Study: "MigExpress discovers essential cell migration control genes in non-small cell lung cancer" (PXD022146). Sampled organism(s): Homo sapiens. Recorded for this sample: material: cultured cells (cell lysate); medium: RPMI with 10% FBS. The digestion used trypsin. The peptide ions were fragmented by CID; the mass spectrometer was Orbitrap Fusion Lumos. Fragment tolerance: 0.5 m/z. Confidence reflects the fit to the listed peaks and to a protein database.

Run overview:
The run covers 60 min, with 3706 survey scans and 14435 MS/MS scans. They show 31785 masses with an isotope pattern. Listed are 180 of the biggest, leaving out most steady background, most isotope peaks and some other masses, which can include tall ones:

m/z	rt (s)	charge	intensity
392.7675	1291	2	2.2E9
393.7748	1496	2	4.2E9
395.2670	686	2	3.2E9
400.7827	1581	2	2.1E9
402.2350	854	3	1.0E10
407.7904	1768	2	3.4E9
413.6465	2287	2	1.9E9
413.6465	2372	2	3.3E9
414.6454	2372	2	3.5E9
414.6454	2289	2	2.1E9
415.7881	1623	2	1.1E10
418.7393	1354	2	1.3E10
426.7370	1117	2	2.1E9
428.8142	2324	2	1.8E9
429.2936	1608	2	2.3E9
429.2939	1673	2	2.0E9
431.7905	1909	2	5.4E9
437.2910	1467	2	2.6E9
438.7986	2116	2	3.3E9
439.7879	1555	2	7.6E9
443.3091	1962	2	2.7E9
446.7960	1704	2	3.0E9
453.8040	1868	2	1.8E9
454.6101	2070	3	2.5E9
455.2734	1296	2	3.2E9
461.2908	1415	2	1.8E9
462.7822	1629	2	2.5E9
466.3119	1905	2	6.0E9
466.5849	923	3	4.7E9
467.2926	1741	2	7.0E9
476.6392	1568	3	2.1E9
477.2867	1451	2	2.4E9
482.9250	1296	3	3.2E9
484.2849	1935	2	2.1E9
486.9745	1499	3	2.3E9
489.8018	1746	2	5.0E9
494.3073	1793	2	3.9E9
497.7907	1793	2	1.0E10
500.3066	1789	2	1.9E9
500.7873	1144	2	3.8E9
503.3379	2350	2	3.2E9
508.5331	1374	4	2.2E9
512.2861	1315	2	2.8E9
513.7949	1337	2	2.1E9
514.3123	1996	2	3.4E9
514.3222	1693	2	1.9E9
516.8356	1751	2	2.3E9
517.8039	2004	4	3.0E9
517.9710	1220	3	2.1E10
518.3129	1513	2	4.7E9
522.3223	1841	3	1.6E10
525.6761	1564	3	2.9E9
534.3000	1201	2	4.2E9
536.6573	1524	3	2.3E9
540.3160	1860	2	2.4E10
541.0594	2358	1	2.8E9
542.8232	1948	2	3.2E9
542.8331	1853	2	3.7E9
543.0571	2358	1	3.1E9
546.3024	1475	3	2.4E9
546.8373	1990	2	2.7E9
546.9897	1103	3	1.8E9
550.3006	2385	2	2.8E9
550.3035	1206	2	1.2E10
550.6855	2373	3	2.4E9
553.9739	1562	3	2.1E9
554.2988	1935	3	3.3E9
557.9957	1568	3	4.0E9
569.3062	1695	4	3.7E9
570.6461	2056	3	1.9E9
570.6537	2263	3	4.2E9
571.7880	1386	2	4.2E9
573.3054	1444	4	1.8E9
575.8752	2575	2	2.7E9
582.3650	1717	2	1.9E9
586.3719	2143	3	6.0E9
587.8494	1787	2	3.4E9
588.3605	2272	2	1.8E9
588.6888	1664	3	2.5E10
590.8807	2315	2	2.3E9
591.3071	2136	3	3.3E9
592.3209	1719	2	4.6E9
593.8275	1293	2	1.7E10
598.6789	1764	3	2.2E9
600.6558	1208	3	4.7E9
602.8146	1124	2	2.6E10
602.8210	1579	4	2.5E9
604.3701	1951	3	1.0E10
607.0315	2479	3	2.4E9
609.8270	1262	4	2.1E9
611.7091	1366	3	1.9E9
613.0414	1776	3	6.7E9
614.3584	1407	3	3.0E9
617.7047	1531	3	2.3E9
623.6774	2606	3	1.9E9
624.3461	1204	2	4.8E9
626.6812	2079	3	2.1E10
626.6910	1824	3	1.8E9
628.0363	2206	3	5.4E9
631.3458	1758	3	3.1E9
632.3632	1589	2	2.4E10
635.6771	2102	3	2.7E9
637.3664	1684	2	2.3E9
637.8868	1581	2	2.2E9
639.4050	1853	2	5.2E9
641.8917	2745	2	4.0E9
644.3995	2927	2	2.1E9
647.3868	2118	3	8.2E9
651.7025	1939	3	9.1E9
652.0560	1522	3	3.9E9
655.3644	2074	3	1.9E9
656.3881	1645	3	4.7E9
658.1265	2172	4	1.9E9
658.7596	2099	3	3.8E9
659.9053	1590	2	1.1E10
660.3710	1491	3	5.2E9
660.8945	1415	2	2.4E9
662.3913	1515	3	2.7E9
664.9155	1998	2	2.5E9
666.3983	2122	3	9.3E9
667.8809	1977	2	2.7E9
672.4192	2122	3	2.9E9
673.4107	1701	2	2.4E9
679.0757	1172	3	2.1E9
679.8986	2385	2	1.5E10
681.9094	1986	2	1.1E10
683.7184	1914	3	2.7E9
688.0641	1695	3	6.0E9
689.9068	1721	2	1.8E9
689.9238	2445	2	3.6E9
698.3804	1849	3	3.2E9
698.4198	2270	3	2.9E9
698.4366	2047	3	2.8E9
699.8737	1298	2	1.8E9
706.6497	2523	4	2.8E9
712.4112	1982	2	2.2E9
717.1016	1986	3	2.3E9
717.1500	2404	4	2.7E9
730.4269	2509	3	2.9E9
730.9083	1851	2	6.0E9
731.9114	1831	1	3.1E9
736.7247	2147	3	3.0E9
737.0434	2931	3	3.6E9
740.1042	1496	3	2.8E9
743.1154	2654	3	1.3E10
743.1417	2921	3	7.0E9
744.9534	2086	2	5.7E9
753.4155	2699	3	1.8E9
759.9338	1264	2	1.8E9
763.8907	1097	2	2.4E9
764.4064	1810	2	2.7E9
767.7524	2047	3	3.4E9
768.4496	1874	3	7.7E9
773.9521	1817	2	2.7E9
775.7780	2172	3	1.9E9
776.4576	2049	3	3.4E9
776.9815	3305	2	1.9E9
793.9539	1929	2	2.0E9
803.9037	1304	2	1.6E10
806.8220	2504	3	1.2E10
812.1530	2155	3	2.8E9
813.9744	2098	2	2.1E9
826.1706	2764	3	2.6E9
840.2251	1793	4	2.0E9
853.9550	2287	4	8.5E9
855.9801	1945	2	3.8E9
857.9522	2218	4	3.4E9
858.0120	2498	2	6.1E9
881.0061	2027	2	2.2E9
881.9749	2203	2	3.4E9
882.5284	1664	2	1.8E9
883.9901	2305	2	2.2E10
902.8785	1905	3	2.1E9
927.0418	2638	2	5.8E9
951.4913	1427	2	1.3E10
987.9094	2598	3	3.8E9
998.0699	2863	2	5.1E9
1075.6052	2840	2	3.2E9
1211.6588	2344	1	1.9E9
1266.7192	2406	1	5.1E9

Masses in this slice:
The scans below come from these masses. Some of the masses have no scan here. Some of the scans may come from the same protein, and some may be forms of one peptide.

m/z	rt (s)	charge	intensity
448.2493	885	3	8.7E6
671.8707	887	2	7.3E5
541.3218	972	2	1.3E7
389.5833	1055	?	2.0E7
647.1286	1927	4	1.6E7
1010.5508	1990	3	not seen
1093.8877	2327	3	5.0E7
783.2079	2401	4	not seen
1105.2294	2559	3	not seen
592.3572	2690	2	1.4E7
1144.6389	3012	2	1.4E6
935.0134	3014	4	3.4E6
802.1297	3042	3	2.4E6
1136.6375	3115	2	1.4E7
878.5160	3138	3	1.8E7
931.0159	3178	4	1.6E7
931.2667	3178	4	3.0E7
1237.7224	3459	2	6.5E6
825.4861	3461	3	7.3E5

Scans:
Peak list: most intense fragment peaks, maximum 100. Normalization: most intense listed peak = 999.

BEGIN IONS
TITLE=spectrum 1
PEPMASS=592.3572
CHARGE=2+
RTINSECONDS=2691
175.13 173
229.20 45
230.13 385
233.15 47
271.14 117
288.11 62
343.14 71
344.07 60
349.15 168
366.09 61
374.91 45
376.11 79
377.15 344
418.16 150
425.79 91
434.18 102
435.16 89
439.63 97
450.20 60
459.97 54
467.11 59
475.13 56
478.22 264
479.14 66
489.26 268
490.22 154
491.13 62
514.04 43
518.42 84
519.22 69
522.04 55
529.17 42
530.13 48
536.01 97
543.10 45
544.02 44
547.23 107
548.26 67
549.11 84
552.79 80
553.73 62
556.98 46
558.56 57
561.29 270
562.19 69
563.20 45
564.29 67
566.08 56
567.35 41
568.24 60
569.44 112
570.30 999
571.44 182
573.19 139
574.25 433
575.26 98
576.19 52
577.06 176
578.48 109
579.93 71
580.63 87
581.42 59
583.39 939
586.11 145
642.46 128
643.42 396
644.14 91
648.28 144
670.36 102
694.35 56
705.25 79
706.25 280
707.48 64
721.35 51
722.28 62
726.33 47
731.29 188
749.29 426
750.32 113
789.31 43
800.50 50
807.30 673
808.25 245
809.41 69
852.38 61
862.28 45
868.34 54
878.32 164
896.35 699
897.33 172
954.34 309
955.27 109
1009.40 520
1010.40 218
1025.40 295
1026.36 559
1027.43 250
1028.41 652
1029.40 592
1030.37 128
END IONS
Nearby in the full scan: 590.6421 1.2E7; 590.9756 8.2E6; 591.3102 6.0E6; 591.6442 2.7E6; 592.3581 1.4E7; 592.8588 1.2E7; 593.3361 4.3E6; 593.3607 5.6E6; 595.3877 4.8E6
Peptide: [+229.1629]-FTLGTFLR
Confidence: 0.95
Fragment ions: 583.39 parent-H2O^2+, 896.35 b6, 807.30 y7, 1009.40 b7, 749.29 b5, 377.15 b1, 706.25 y6, 478.22 b2, 808.25 y7 isotope, 1010.40 b7 isotope, 731.29 b5-H2O, 175.13 y1, 897.33 b6 isotope, 349.15 a1, 878.32 b6-H2O, 648.28 b4, 573.19 b3-H2O, 750.32 b5 isotope, 435.16 y3, 479.14 b2 isotope, 288.11 y2, 450.20 a2, 868.34 a6, 721.35 a5, 789.31 y7-H2O

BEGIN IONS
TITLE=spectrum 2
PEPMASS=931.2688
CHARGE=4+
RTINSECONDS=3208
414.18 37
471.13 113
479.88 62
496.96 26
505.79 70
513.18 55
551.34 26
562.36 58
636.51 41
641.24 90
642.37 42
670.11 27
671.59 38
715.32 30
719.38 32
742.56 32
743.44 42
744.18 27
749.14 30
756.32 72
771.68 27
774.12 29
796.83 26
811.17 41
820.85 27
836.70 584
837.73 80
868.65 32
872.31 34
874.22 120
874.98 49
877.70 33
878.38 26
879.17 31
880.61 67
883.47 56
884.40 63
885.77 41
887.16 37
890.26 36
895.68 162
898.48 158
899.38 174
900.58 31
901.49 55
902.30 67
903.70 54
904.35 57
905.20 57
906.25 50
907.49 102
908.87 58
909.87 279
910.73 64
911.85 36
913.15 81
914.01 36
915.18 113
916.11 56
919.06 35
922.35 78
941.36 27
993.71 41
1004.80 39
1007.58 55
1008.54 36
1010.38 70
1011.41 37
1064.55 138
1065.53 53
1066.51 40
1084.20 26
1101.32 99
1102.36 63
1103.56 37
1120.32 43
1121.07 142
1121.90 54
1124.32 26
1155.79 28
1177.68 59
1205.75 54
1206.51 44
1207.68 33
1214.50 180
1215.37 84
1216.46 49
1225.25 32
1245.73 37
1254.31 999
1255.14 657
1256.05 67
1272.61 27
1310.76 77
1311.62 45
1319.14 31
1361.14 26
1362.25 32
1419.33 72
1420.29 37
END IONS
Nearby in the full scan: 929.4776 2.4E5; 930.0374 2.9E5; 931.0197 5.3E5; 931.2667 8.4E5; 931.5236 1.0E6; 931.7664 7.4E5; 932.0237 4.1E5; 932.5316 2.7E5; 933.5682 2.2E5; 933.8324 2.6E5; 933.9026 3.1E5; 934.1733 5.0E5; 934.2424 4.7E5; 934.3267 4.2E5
Peptide: [+229.1629]-AIVQDQGC[+57.0215]LPGLILFMDHPNPPVVHSALLALR at M+1
Confidence: 0.90
Fragment ions: 1254.31 y23^2+, 836.70 y23^3+, 1214.50 b9, 1121.07 y20^2+, 874.22 y24^3+, 471.13 b7^2+, 1101.32 b8, 641.24 b4, 1215.37 b9 isotope, 756.32 b5, 884.40 b6, 1102.36 b8 isotope, 513.18 b3, 743.44 y7, 642.37 b4 isotope, 414.18 b2, 1272.61 y12, 941.36 b7

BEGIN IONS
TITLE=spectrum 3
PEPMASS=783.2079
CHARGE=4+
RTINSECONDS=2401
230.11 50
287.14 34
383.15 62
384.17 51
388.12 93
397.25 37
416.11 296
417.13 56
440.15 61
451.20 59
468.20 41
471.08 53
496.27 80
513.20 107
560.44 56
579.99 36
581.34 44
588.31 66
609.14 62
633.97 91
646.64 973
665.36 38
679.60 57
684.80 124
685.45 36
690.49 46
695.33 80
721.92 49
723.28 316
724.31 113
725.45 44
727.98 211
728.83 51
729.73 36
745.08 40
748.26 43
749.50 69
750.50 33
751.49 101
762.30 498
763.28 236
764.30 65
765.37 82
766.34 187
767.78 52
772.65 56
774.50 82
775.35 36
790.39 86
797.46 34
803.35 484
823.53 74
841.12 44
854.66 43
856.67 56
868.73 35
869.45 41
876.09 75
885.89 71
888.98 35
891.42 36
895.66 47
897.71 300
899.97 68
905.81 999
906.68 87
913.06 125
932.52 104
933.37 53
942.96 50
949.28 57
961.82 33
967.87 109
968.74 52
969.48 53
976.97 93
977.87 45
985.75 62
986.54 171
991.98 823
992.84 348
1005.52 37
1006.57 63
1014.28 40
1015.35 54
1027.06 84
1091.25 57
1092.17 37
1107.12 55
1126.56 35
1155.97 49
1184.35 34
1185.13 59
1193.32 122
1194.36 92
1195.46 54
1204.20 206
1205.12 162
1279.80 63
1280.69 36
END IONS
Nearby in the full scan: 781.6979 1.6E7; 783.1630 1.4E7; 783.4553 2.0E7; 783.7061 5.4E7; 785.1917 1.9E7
Peptide: [+229.1629]-GEPPLPEEDLSK[+229.1629]LFK[+229.1629]PPQPPAR
Confidence: 0.99
Fragment ions: 905.81 y20^3+, 646.64 y13^3+, 762.30 y7, 803.35 y17^3+, 723.28 b5, 897.71 b18^3+, 416.11 b2, 763.28 y7 isotope, 727.98 y15^3+, 1204.20 y17^2+, 913.06 y12^2+, 684.80 y14^3+, 724.31 b5 isotope, 513.20 b3, 932.52 b13^2+, 388.12 a2, 633.97 y9^2+, 790.39 b15^3+, 1027.06 y14^2+, 440.15 y4, 417.13 b2 isotope, 665.36 y6, 287.14 b1

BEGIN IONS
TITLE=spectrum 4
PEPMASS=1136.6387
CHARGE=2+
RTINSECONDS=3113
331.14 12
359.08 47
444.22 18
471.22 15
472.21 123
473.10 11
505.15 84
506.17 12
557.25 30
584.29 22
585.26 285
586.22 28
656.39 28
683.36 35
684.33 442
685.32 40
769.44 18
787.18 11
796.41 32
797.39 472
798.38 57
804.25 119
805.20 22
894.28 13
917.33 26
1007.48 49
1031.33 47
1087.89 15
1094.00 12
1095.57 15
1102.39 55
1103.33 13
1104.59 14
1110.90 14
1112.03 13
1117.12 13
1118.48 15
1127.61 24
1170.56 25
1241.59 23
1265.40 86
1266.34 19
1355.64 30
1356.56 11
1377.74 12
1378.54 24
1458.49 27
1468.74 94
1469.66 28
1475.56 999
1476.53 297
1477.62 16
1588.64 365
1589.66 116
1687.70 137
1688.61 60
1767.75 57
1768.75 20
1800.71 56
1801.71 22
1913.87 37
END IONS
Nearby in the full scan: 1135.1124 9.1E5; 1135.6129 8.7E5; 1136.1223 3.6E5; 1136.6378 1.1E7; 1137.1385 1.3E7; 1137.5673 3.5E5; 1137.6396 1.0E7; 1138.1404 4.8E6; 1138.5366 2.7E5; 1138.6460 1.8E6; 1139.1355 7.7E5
Peptide: [+229.1629]-ELLVLPIYANLPSDMQAR
Confidence: 0.99
Fragment ions: 1475.56 y13, 797.39 b5, 684.33 b4, 1588.64 y14, 1476.53 y13 isotope, 585.26 b3, 1687.70 y15, 472.21 b2, 804.25 y7, 1589.66 y14 isotope, 1468.74 b11, 1265.40 y11, 505.15 y4, 1688.61 y15 isotope, 798.38 b5 isotope, 1767.75 b14, 1800.71 y16, 1102.39 y10, 1007.48 b7, 359.08 b1, 1031.33 y9, 685.32 b4 isotope, 1913.87 y17, 1355.64 b10, 557.25 a3, 586.22 b3 isotope, 656.39 a4, 1469.66 b11 isotope, 1458.49 y13-NH3, 917.33 y8, 1170.56 b8, 1127.61 parent-H2O^2+, 1378.54 y12, 1241.59 b9, 805.20 y7 isotope, 1801.71 y16 isotope, 1768.75 b14 isotope, 1266.34 y11 isotope, 1103.33 y10 isotope, 506.17 y4 isotope, 473.10 b2 isotope, 1356.56 b10 isotope

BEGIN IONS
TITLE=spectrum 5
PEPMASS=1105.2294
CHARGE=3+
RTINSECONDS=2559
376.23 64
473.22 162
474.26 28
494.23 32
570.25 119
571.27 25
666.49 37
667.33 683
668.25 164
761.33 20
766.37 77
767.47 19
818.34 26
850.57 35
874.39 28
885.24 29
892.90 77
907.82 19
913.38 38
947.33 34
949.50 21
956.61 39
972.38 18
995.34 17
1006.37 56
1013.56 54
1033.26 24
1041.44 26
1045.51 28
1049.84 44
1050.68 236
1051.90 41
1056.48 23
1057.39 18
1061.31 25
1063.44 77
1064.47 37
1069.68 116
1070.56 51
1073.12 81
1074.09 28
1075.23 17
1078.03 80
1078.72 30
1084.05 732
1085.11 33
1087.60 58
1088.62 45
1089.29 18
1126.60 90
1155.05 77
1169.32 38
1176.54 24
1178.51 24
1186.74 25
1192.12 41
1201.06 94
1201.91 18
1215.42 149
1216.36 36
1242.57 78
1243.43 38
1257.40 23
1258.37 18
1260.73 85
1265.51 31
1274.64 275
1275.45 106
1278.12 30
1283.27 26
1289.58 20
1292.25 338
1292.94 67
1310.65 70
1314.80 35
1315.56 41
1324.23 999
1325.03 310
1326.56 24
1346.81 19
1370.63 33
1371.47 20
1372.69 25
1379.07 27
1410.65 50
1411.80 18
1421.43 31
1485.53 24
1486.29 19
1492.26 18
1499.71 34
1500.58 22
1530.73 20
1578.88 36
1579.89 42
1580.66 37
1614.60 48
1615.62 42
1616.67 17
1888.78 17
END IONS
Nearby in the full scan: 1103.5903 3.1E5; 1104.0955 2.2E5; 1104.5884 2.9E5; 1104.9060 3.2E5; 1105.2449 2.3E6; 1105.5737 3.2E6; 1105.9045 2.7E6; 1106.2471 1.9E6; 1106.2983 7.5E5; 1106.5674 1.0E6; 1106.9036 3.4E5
Peptide: [+229.1629]-TYPVQEYFLEDC[+57.0215]IQM[+15.9949]THFVPPPK[+229.1629]
Confidence: 0.99
Fragment ions: 1324.23 b19^2+, 667.33 y4, 1274.64 b18^2+, 1050.68 y7, 668.25 y4 isotope, 473.22 y2, 570.25 y3, 1201.06 b17^2+, 1073.12 b15-H2O^2+, 766.37 y5, 376.23 y1, 1410.65 y21^2+, 1614.60 b11, 1615.62 b11 isotope, 850.57 y12^2+, 1499.71 b10, 947.33 b6, 1370.63 b9, 494.23 b2, 1265.51 b18-H2O^2+, 474.26 y2 isotope, 818.34 b5, 571.27 y3 isotope, 1372.69 b20^2+, 1500.58 b10 isotope, 1371.47 b9 isotope, 767.47 y5 isotope

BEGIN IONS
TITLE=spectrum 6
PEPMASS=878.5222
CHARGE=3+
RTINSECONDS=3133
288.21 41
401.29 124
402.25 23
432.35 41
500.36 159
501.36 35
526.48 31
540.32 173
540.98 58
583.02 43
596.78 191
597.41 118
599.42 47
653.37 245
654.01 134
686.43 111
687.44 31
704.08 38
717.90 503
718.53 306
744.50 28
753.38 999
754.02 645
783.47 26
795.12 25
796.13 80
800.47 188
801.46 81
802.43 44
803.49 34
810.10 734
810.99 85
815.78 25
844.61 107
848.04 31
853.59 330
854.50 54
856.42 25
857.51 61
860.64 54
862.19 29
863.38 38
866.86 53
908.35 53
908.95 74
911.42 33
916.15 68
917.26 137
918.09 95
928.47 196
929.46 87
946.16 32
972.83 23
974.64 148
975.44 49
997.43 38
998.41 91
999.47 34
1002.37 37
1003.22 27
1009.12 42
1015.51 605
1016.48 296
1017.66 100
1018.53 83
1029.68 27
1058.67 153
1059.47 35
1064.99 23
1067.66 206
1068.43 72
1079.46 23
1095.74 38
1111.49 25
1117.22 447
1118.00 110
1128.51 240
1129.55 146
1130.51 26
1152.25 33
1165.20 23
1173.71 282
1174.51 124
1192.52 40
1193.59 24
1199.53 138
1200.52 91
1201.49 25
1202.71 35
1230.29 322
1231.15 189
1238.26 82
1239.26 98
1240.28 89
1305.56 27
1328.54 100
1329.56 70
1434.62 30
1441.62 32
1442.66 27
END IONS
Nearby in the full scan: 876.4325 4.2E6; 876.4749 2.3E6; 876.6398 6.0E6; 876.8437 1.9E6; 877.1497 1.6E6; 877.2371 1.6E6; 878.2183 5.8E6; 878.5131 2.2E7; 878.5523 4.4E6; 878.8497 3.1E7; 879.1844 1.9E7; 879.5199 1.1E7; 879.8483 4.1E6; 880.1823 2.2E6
Peptide: [+229.1629]-K[+229.1629]FESEILEAISQNSVVIIR
Confidence: 0.90
Fragment ions: 753.38 b9^2+, 810.10 b10^2+, 1015.51 y9, 717.90 b8^2+, 1117.22 b16^2+, 853.59 b11^2+, 1230.29 b18^2+, 1016.48 y9 isotope, 1173.71 b17^2+, 653.37 b7^2+, 1128.51 y10, 1067.66 b15^2+, 928.47 y8, 596.78 b6^2+, 800.47 y7, 540.32 b5^2+, 500.36 y4, 1058.67 b15-H2O^2+, 974.64 b13^2+, 1129.55 y10 isotope, 1199.53 y11, 917.26 b12^2+, 401.29 y3, 686.43 y6, 844.61 b11-H2O^2+, 1328.54 y12, 1200.52 y11 isotope, 929.46 y8 isotope, 801.46 y7 isotope, 1329.56 y12 isotope, 599.42 y5, 288.21 y2, 1192.52 b6, 863.38 b3, 501.36 y4 isotope, 911.42 y8-NH3, 1441.62 y13, 687.44 y6 isotope, 1434.62 b8, 1442.66 y13 isotope, 1193.59 b6 isotope, 402.25 y3 isotope, 1079.46 b5

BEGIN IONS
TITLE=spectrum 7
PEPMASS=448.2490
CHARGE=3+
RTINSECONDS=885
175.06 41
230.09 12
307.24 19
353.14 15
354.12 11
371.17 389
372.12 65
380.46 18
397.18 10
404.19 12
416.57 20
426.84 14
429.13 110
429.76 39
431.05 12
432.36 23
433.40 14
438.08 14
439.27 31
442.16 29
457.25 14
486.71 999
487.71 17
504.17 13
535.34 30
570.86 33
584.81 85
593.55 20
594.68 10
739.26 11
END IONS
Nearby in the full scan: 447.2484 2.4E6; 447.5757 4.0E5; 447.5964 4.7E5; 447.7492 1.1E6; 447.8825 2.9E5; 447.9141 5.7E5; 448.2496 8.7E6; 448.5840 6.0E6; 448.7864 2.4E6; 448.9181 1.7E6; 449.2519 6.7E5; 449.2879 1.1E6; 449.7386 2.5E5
Peptide: [+229.1629]-NIREDDPVR
Confidence: 0.99
Fragment ions: 486.71 b6^2+, 371.17 y3, 429.13 b5^2+ or a2, 584.81 b8^2+, 372.12 y3 isotope, 175.06 y1, 439.27 b2-H2O, 535.34 b7^2+, 442.16 parent-H2O^3+

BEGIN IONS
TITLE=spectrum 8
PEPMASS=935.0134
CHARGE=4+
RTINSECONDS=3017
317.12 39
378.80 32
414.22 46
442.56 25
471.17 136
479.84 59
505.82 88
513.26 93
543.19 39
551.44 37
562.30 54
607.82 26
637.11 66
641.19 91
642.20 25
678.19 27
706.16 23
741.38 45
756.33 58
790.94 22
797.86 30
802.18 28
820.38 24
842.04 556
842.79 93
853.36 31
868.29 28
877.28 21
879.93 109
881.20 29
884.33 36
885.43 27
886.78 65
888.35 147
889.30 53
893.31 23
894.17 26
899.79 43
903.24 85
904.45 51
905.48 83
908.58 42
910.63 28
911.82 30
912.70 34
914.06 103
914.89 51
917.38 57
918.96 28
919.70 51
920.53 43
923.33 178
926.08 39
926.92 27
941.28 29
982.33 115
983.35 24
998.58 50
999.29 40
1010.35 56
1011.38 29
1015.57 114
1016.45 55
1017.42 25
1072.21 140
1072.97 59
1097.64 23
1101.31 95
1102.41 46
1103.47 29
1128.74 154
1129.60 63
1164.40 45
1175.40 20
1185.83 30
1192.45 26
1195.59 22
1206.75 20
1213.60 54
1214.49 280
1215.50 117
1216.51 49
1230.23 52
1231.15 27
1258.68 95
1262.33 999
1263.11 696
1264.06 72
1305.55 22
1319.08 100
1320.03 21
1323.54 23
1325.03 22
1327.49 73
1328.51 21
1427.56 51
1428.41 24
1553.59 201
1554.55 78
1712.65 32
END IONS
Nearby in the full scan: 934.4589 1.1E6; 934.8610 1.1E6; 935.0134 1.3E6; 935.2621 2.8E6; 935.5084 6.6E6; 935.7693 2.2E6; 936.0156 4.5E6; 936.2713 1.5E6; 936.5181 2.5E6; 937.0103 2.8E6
Peptide: [+229.1629]-AIVQDQGC[+57.0215]LPGLILFM[+15.9949]DHPNPPVVHSALLALR
Confidence: 0.99
Fragment ions: 1262.33 y23^2+, 842.04 y23^3+, 1214.49 b9, 923.33 b7-H2O, 1128.74 y20^2+, 1072.21 y19^2+, 471.17 b7^2+, 1215.50 b9 isotope, 1015.57 y18^2+, 1319.08 y24^2+, 1101.31 b8, 513.26 b3, 641.19 b4, 756.33 b5, 1213.60 y22^2+, 414.22 b2, 1102.41 b8 isotope, 884.33 b6, 941.28 b7, 868.29 y16^2+, 642.20 b4 isotope

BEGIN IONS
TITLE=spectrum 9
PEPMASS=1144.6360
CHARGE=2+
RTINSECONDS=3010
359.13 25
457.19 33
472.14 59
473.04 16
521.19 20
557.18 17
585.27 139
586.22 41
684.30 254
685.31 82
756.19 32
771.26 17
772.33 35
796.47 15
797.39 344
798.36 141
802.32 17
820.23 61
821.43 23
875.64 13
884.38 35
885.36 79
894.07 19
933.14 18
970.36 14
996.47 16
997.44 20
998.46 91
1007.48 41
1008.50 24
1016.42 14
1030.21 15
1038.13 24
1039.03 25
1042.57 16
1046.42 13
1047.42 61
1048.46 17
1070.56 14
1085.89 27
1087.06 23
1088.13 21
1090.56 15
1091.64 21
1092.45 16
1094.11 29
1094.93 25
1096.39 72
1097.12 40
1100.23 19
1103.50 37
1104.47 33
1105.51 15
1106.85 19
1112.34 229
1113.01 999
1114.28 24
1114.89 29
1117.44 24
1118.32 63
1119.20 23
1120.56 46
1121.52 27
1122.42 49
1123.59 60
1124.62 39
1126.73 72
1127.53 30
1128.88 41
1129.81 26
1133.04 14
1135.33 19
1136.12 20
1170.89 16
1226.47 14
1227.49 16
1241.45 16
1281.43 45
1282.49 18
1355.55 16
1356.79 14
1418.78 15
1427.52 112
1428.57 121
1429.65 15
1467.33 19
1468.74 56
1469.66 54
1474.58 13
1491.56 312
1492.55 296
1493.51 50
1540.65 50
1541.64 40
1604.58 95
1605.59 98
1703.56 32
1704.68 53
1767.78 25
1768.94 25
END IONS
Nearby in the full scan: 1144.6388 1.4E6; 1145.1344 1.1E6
Relative to scan 4, the neutral mass is about 15.99 Da heavier. Shared peaks include that scan's b1, b2, b3, b4, b5, b7, b11 and b14. Moved by the same mass: scan 4's y4 to 521.19, y7 to 820.23, y9 to 1047.42, y10 to 1118.32, y11 to 1281.43.
Peptide: [+229.1629]-ELLVLPIYANLPSDM[+15.9949]QAR
Confidence: 0.99
Fragment ions: 797.39 b5, 1491.56 y13, 1492.55 y13 isotope, 684.30 b4, 798.36 b5 isotope, 585.27 b3, 1605.59 y14 isotope, 1604.58 y14, 685.31 b4 isotope, 1118.32 y10, 1047.42 y9, 820.23 y7, 472.14 b2, 1468.74 b11, 1469.66 b11 isotope, 1281.43 y11, 1007.48 b7, 586.22 b3 isotope, 1767.78 b14, 1768.94 b14 isotope, 359.13 b1, 1008.50 b7 isotope, 1119.20 y10 isotope, 521.19 y4, 1282.49 y11 isotope, 1048.46 y9 isotope, 473.04 b2 isotope

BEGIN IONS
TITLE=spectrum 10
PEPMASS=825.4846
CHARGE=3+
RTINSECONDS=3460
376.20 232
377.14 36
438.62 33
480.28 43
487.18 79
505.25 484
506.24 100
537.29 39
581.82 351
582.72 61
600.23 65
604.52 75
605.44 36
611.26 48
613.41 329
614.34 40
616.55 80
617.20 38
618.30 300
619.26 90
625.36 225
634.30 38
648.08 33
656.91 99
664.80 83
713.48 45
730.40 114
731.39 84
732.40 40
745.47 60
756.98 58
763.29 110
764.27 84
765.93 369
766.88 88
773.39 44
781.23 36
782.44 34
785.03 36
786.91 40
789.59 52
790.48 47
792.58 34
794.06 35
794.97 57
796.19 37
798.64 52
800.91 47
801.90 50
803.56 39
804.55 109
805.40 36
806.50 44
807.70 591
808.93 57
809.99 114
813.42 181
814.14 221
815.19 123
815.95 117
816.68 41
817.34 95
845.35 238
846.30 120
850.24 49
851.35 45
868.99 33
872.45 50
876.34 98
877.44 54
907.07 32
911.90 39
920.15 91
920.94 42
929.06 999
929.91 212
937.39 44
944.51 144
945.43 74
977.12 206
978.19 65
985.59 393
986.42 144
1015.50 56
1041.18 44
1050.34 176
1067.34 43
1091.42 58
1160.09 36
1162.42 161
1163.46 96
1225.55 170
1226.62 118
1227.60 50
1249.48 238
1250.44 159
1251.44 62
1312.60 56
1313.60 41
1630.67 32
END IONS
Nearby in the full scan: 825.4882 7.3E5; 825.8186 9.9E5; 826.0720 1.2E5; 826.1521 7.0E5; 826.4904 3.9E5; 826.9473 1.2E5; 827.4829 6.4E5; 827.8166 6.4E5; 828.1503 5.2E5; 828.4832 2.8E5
Peptide: [+229.1629]-DFASILTNASPLAVNLLEK[+229.1629]
Confidence: 0.99
Fragment ions: 929.06 b16^2+, 505.25 y2, 985.59 b17^2+, 765.93 b13^2+, 581.82 b9^2+, 613.41 y9^2+, 618.30 y3, 1249.48 b10, 845.35 y5, 376.20 y1, 625.36 b10^2+, 1050.34 b18^2+, 1225.55 y9, 1162.42 b9, 1250.44 b10 isotope, 944.51 y6, 846.30 y5 isotope, 1226.62 y9 isotope, 730.40 b12^2+, 763.29 b5, 506.24 y2 isotope, 656.91 y10^2+, 876.34 b6, 1163.46 b9 isotope, 920.15 b16-H2O^2+, 619.26 y3 isotope, 664.80 b11-H2O^2+, 487.18 y2-H2O, 945.43 y6 isotope, 600.23 y3-H2O, 1091.42 b8, 1312.60 y10, 1015.50 y7, 877.44 b6 isotope, 872.45 b15^2+, 1313.60 y10 isotope, 377.14 y1 isotope

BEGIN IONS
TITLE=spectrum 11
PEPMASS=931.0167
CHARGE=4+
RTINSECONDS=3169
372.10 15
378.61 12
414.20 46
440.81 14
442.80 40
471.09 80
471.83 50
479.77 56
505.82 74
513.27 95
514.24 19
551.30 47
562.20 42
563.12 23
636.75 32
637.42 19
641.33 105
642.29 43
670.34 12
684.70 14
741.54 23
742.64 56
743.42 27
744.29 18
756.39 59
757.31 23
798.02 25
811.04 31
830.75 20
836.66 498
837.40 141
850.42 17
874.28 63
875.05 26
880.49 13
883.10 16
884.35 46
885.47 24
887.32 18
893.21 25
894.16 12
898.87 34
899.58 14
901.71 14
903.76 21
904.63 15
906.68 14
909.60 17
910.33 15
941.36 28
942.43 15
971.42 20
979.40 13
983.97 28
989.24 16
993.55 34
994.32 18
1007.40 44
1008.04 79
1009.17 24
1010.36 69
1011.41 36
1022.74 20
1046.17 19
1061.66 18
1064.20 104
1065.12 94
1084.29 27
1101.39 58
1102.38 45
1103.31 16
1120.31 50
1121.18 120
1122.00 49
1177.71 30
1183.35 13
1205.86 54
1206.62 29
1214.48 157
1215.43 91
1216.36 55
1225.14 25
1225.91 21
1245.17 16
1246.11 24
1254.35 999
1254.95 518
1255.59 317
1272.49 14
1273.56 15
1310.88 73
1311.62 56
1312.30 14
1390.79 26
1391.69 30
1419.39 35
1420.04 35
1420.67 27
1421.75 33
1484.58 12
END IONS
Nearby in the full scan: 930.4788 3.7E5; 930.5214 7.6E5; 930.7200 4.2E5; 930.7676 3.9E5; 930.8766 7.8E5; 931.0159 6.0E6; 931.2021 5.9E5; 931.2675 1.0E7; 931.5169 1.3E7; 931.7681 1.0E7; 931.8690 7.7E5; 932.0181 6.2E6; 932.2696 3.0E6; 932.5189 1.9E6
Compared with scan 8, the neutral mass is about 15.99 Da lighter. Shared peaks include scan 8's b3, b4, b5, b6, b7, b7^2+, b8 and b9. Shifted by that mass, divided by the ion's charge: scan 8's y18^2+ to 1007.40, y19^2+ to 1064.20, y23^2+ to 1254.35, y23^3+ to 836.66, y24^2+ to 1310.88.
Peptide: [+229.1629]-AIVQDQGC[+57.0215]LPGLILFMDHPNPPVVHSALLALR
Confidence: 0.99
Fragment ions: 1254.35 y23^2+, 836.66 y23^3+, 1214.48 b9, 641.33 b4, 1064.20 y19^2+, 513.27 b3, 1215.43 b9 isotope, 471.09 b7^2+, 1310.88 y24^2+, 756.39 b5, 1101.39 b8, 1311.62 b10, 884.35 b6, 414.20 b2, 1102.38 b8 isotope, 1007.40 y18^2+, 642.29 b4 isotope, 1419.39 y26^2+, 941.36 b7, 1390.79 y25^2+, 1225.14 b20^2+, 885.47 b6 isotope, 757.31 b5 isotope, 514.24 b3 isotope, 942.43 b7 isotope

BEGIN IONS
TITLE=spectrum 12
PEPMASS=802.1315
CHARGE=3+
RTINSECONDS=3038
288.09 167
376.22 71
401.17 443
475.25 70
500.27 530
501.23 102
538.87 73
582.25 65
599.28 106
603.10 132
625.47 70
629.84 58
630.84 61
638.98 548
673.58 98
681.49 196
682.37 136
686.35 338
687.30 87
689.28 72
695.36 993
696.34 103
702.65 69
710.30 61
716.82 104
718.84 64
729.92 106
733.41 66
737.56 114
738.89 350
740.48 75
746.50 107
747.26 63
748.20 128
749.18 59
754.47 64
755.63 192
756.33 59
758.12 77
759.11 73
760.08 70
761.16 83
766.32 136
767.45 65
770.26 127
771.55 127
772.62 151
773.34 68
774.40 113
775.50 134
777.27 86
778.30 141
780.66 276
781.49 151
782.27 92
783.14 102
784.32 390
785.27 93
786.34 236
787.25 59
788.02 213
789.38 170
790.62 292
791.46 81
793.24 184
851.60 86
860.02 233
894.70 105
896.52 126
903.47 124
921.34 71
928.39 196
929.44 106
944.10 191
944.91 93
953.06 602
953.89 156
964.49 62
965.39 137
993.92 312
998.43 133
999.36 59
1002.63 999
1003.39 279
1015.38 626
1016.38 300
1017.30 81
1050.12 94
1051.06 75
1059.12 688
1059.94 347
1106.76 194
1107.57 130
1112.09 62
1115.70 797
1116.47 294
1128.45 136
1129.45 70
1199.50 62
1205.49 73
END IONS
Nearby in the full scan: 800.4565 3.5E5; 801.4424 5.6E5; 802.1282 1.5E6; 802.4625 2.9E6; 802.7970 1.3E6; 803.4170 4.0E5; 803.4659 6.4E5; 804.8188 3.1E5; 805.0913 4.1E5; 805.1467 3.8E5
Compared with scan 6, this peptide measures about 229.17 Da lighter. Recurring here: scan 6's y2, y3, y4, y5, y6, y8, y9 and y11. Moved by the same mass, divided by the ion's charge: that scan's b7^2+ to 538.87, b8 to 1205.49, b9^2+ to 638.98, b10^2+ to 695.36, b11^2+ to 738.89.
Peptide: K[+229.1629]FESEILEAISQNSVVIIR
Confidence: 0.85
Not ruled out: [+229.1629]-KFESEILEAISQNSVVIIR - 0.10
The peaks do not settle the modification site.
Fragment ions, assuming the first: 1002.63 b16^2+, 695.36 b10^2+, 1115.70 b18^2+, 1059.12 b17^2+, 1015.38 y9, 953.06 b15^2+, 638.98 b9^2+, 500.27 y4, 401.17 y3, 738.89 b11^2+, 686.35 y6, 1016.38 y9 isotope, 860.02 b13^2+, 928.39 y8, 944.10 b15-H2O^2+, 288.09 y2, 998.43 y9-NH3, 903.47 b14^2+, 729.92 b11-H2O^2+, 599.28 y5, 929.44 y8 isotope, 501.23 y4 isotope, 1050.12 b17-H2O^2+, 687.30 y6 isotope, 1205.49 b8, 538.87 b7^2+, 582.25 y5-NH3, 1199.50 y11, 999.36 y9-NH3 isotope, 629.84 b9-H2O^2+

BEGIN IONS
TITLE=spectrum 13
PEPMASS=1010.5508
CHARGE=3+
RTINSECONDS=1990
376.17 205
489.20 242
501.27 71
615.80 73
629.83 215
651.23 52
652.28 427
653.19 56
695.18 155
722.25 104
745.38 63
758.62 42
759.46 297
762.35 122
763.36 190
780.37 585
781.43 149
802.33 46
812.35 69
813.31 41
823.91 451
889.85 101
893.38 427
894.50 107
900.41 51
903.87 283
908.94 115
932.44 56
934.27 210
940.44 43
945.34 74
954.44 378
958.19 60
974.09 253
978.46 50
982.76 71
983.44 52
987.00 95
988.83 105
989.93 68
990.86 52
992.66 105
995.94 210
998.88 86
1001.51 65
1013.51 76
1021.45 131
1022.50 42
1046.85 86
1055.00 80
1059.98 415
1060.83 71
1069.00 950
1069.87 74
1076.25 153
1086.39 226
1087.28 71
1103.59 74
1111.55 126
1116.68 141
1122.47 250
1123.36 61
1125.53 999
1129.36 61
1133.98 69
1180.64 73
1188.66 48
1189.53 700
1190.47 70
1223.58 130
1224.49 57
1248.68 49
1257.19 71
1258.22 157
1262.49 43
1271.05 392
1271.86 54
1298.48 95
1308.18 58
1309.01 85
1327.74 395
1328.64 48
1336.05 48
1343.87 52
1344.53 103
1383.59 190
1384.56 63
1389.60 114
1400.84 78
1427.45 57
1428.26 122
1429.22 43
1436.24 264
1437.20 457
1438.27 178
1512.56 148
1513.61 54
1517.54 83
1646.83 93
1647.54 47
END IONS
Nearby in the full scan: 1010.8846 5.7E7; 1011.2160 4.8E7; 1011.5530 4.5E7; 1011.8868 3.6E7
Peptide: [+229.1629]-LATK[+229.1629]EQEMQEC[+57.0215]TTQIQYLK[+229.1629]
Confidence: 0.99
Fragment ions: 1125.53 b15^2+, 1069.00 b14^2+, 1189.53 b16^2+, 780.37 y4, 823.91 b10^2+, 893.38 y5, 652.28 y3, 1059.98 b14-H2O^2+, 1327.74 b18^2+, 1271.05 b17^2+, 954.44 b12^2+, 759.46 b9^2+, 903.87 b11^2+, 1122.47 y7, 489.20 y2, 629.83 b7^2+, 995.94 b13-H2O^2+, 376.17 y1, 1383.59 y9, 763.36 y4-NH3, 1258.22 y16^2+, 695.18 b8^2+, 781.43 y4 isotope, 1512.56 y10, 1021.45 y6, 1223.58 y8, 1111.55 b6-H2O, 762.35 y4-H2O, 1389.60 b8, 894.50 y5 isotope, 1344.53 y18^2+, 1646.83 b10, 1309.01 y17^2+, 945.34 b12-H2O^2+, 501.27 b5^2+, 1001.51 b5, 1384.56 y9 isotope, 1123.36 y7 isotope, 1224.49 y8 isotope, 653.19 y3 isotope, 1513.61 y10 isotope, 983.44 b5-H2O, 1022.50 y6 isotope

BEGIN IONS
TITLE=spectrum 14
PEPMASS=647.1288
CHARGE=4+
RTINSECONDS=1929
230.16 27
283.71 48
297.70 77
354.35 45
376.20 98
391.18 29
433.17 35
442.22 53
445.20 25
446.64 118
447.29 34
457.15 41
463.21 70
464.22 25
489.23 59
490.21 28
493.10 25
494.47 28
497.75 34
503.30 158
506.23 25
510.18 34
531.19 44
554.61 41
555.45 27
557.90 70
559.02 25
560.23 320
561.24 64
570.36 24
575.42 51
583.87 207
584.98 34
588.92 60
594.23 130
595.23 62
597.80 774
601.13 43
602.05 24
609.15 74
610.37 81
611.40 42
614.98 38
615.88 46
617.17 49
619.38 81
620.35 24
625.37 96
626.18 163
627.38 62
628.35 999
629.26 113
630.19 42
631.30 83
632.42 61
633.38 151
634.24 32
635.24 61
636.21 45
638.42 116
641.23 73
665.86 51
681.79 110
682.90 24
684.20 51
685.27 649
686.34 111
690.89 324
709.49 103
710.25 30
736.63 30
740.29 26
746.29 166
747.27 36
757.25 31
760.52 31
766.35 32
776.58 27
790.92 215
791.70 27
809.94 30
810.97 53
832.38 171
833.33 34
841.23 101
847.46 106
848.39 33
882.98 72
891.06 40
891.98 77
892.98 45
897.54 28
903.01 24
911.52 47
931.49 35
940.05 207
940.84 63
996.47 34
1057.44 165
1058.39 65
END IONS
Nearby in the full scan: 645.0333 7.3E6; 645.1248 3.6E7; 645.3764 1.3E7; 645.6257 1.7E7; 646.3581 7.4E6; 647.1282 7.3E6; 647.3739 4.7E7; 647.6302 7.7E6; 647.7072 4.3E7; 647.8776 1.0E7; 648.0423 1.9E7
Peptide: [+229.1629]-QVHIGQLYSTDK[+229.1629]LIIENR
Confidence: 0.99
Fragment ions: 628.35 b9^2+, 790.92 y11^2+, 940.05 y14^2+, 503.30 b7^2+, 594.23 b3, 446.64 b6^2+, 847.46 y12^2+, 709.49 y10^2+, 610.37 b12^3+, 619.38 b9-H2O^2+, 595.23 b3 isotope

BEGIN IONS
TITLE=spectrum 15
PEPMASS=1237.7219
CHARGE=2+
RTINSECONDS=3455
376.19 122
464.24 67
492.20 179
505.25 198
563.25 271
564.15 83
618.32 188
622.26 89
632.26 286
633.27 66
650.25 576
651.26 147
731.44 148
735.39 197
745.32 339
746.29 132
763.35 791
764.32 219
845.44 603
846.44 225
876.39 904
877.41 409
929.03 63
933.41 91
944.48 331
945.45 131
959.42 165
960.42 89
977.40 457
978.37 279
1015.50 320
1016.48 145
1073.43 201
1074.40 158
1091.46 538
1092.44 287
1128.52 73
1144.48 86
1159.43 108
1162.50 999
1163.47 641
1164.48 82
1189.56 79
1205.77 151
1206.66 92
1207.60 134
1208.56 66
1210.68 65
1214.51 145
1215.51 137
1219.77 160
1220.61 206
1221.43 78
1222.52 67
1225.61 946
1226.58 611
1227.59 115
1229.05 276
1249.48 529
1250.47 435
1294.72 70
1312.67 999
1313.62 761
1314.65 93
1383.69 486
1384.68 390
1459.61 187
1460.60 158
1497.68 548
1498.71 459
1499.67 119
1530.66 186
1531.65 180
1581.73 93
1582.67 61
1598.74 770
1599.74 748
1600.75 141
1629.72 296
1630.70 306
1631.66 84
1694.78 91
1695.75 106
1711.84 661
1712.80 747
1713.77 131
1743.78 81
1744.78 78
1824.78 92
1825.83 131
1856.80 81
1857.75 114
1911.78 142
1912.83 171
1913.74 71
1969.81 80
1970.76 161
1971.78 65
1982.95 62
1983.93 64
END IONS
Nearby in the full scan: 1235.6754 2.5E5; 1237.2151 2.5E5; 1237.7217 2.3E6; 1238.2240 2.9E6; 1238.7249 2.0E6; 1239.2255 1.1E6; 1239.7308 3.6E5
Same neutral mass as scan 10, in a different charge state and at about the same time. The peaks in common include that scan's y1, y2, y3, y5, y6, y7, y9 and y10.
Peptide: [+229.1629]-DFASILTNASPLAVNLLEK[+229.1629]
Confidence: 0.99
Fragment ions: 1312.67 y10, 1162.50 b9, 1225.61 y9, 876.39 b6, 763.35 b5, 1598.74 y13, 1313.62 y10 isotope, 1599.74 y13 isotope, 1712.80 y14 isotope, 1711.84 y14, 1163.47 b9 isotope, 1226.58 y9 isotope, 845.44 y5, 650.25 b4, 1497.68 y12, 1091.46 b8, 1249.48 b10, 1383.69 y11, 1498.71 y12 isotope, 977.40 b7, 1250.47 b10 isotope, 877.41 b6 isotope, 1384.68 y11 isotope, 745.32 b5-H2O, 944.48 y6, 1015.50 y7, 1630.70 b14 isotope, 1629.72 b14, 1092.44 b8 isotope, 632.26 b4-H2O, 978.37 b7 isotope, 563.25 b3, 846.44 y5 isotope, 764.32 b5 isotope, 1073.43 b8-H2O, 505.25 y2, 735.39 a5, 618.32 y3, 1459.61 b12, 1530.66 b13, 1531.65 b13 isotope, 492.20 b2, 959.42 b7-H2O, 1460.60 b12 isotope, 731.44 y4, 651.26 b4 isotope, 1016.48 y7 isotope, 1207.60 y9-H2O, 746.29 b5-H2O isotope, 945.45 y6 isotope, 376.19 y1, 1857.75 b16 isotope, 1581.73 y13-NH3, 960.42 b7-H2O isotope, 622.26 a4, 1144.48 b9-H2O, 564.15 b3 isotope, 1856.80 b16, 1743.78 b15, 1744.78 b15 isotope, 1128.52 y8, 1294.72 y10-H2O, 464.24 a2, 633.27 b4-H2O isotope, 1983.93 y17 isotope, 1982.95 y17, 1582.67 y13-NH3 isotope

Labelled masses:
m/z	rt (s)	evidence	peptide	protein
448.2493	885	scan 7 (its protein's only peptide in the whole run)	[+229.1629]-NIREDDPVR	IBTK (rests on one peptide)
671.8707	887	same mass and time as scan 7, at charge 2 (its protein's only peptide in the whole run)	[+229.1629]-NIREDDPVR	IBTK (rests on one peptide)
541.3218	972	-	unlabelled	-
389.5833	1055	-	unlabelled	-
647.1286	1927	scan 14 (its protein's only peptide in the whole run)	[+229.1629]-QVHIGQLYSTDK[+229.1629]LIIENR	LYRM4 (rests on one peptide)
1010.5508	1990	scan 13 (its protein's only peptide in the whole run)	[+229.1629]-LATK[+229.1629]EQEMQEC[+57.0215]TTQIQYLK[+229.1629]	WTAP (rests on one peptide)
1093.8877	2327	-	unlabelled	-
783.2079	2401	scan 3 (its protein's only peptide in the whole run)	[+229.1629]-GEPPLPEEDLSK[+229.1629]LFK[+229.1629]PPQPPAR	EIF3H (rests on one peptide)
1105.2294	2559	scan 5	[+229.1629]-TYPVQEYFLEDC[+57.0215]IQM[+15.9949]THFVPPPK[+229.1629]	DHX9
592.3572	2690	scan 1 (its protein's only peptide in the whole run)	[+229.1629]-FTLGTFLR	SPHK1 (rests on one peptide)
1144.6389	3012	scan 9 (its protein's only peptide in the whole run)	[+229.1629]-ELLVLPIYANLPSDM[+15.9949]QAR	DHX16 (rests on one peptide)
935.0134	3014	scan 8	[+229.1629]-AIVQDQGC[+57.0215]LPGLILFM[+15.9949]DHPNPPVVHSALLALR	ARMC1
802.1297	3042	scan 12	K[+229.1629]FESEILEAISQNSVVIIR (site uncertain)	DHX9
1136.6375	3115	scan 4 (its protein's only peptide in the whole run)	[+229.1629]-ELLVLPIYANLPSDMQAR	DHX16 (rests on one peptide)
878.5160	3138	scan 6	[+229.1629]-K[+229.1629]FESEILEAISQNSVVIIR	DHX9
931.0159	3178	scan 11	[+229.1629]-AIVQDQGC[+57.0215]LPGLILFMDHPNPPVVHSALLALR	ARMC1
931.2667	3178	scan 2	[+229.1629]-AIVQDQGC[+57.0215]LPGLILFMDHPNPPVVHSALLALR at M+1	ARMC1
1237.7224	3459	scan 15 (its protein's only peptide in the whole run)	[+229.1629]-DFASILTNASPLAVNLLEK[+229.1629]	MAPK12 (rests on one peptide)
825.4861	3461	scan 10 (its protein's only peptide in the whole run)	[+229.1629]-DFASILTNASPLAVNLLEK[+229.1629]	MAPK12 (rests on one peptide)

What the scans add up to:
- Scans 5, 6 and 12: 2 peptides of ATP-dependent RNA helicase A (DHX9, Q08211). These scans cover residues 392-410 and 567-589 of its 1270 residues.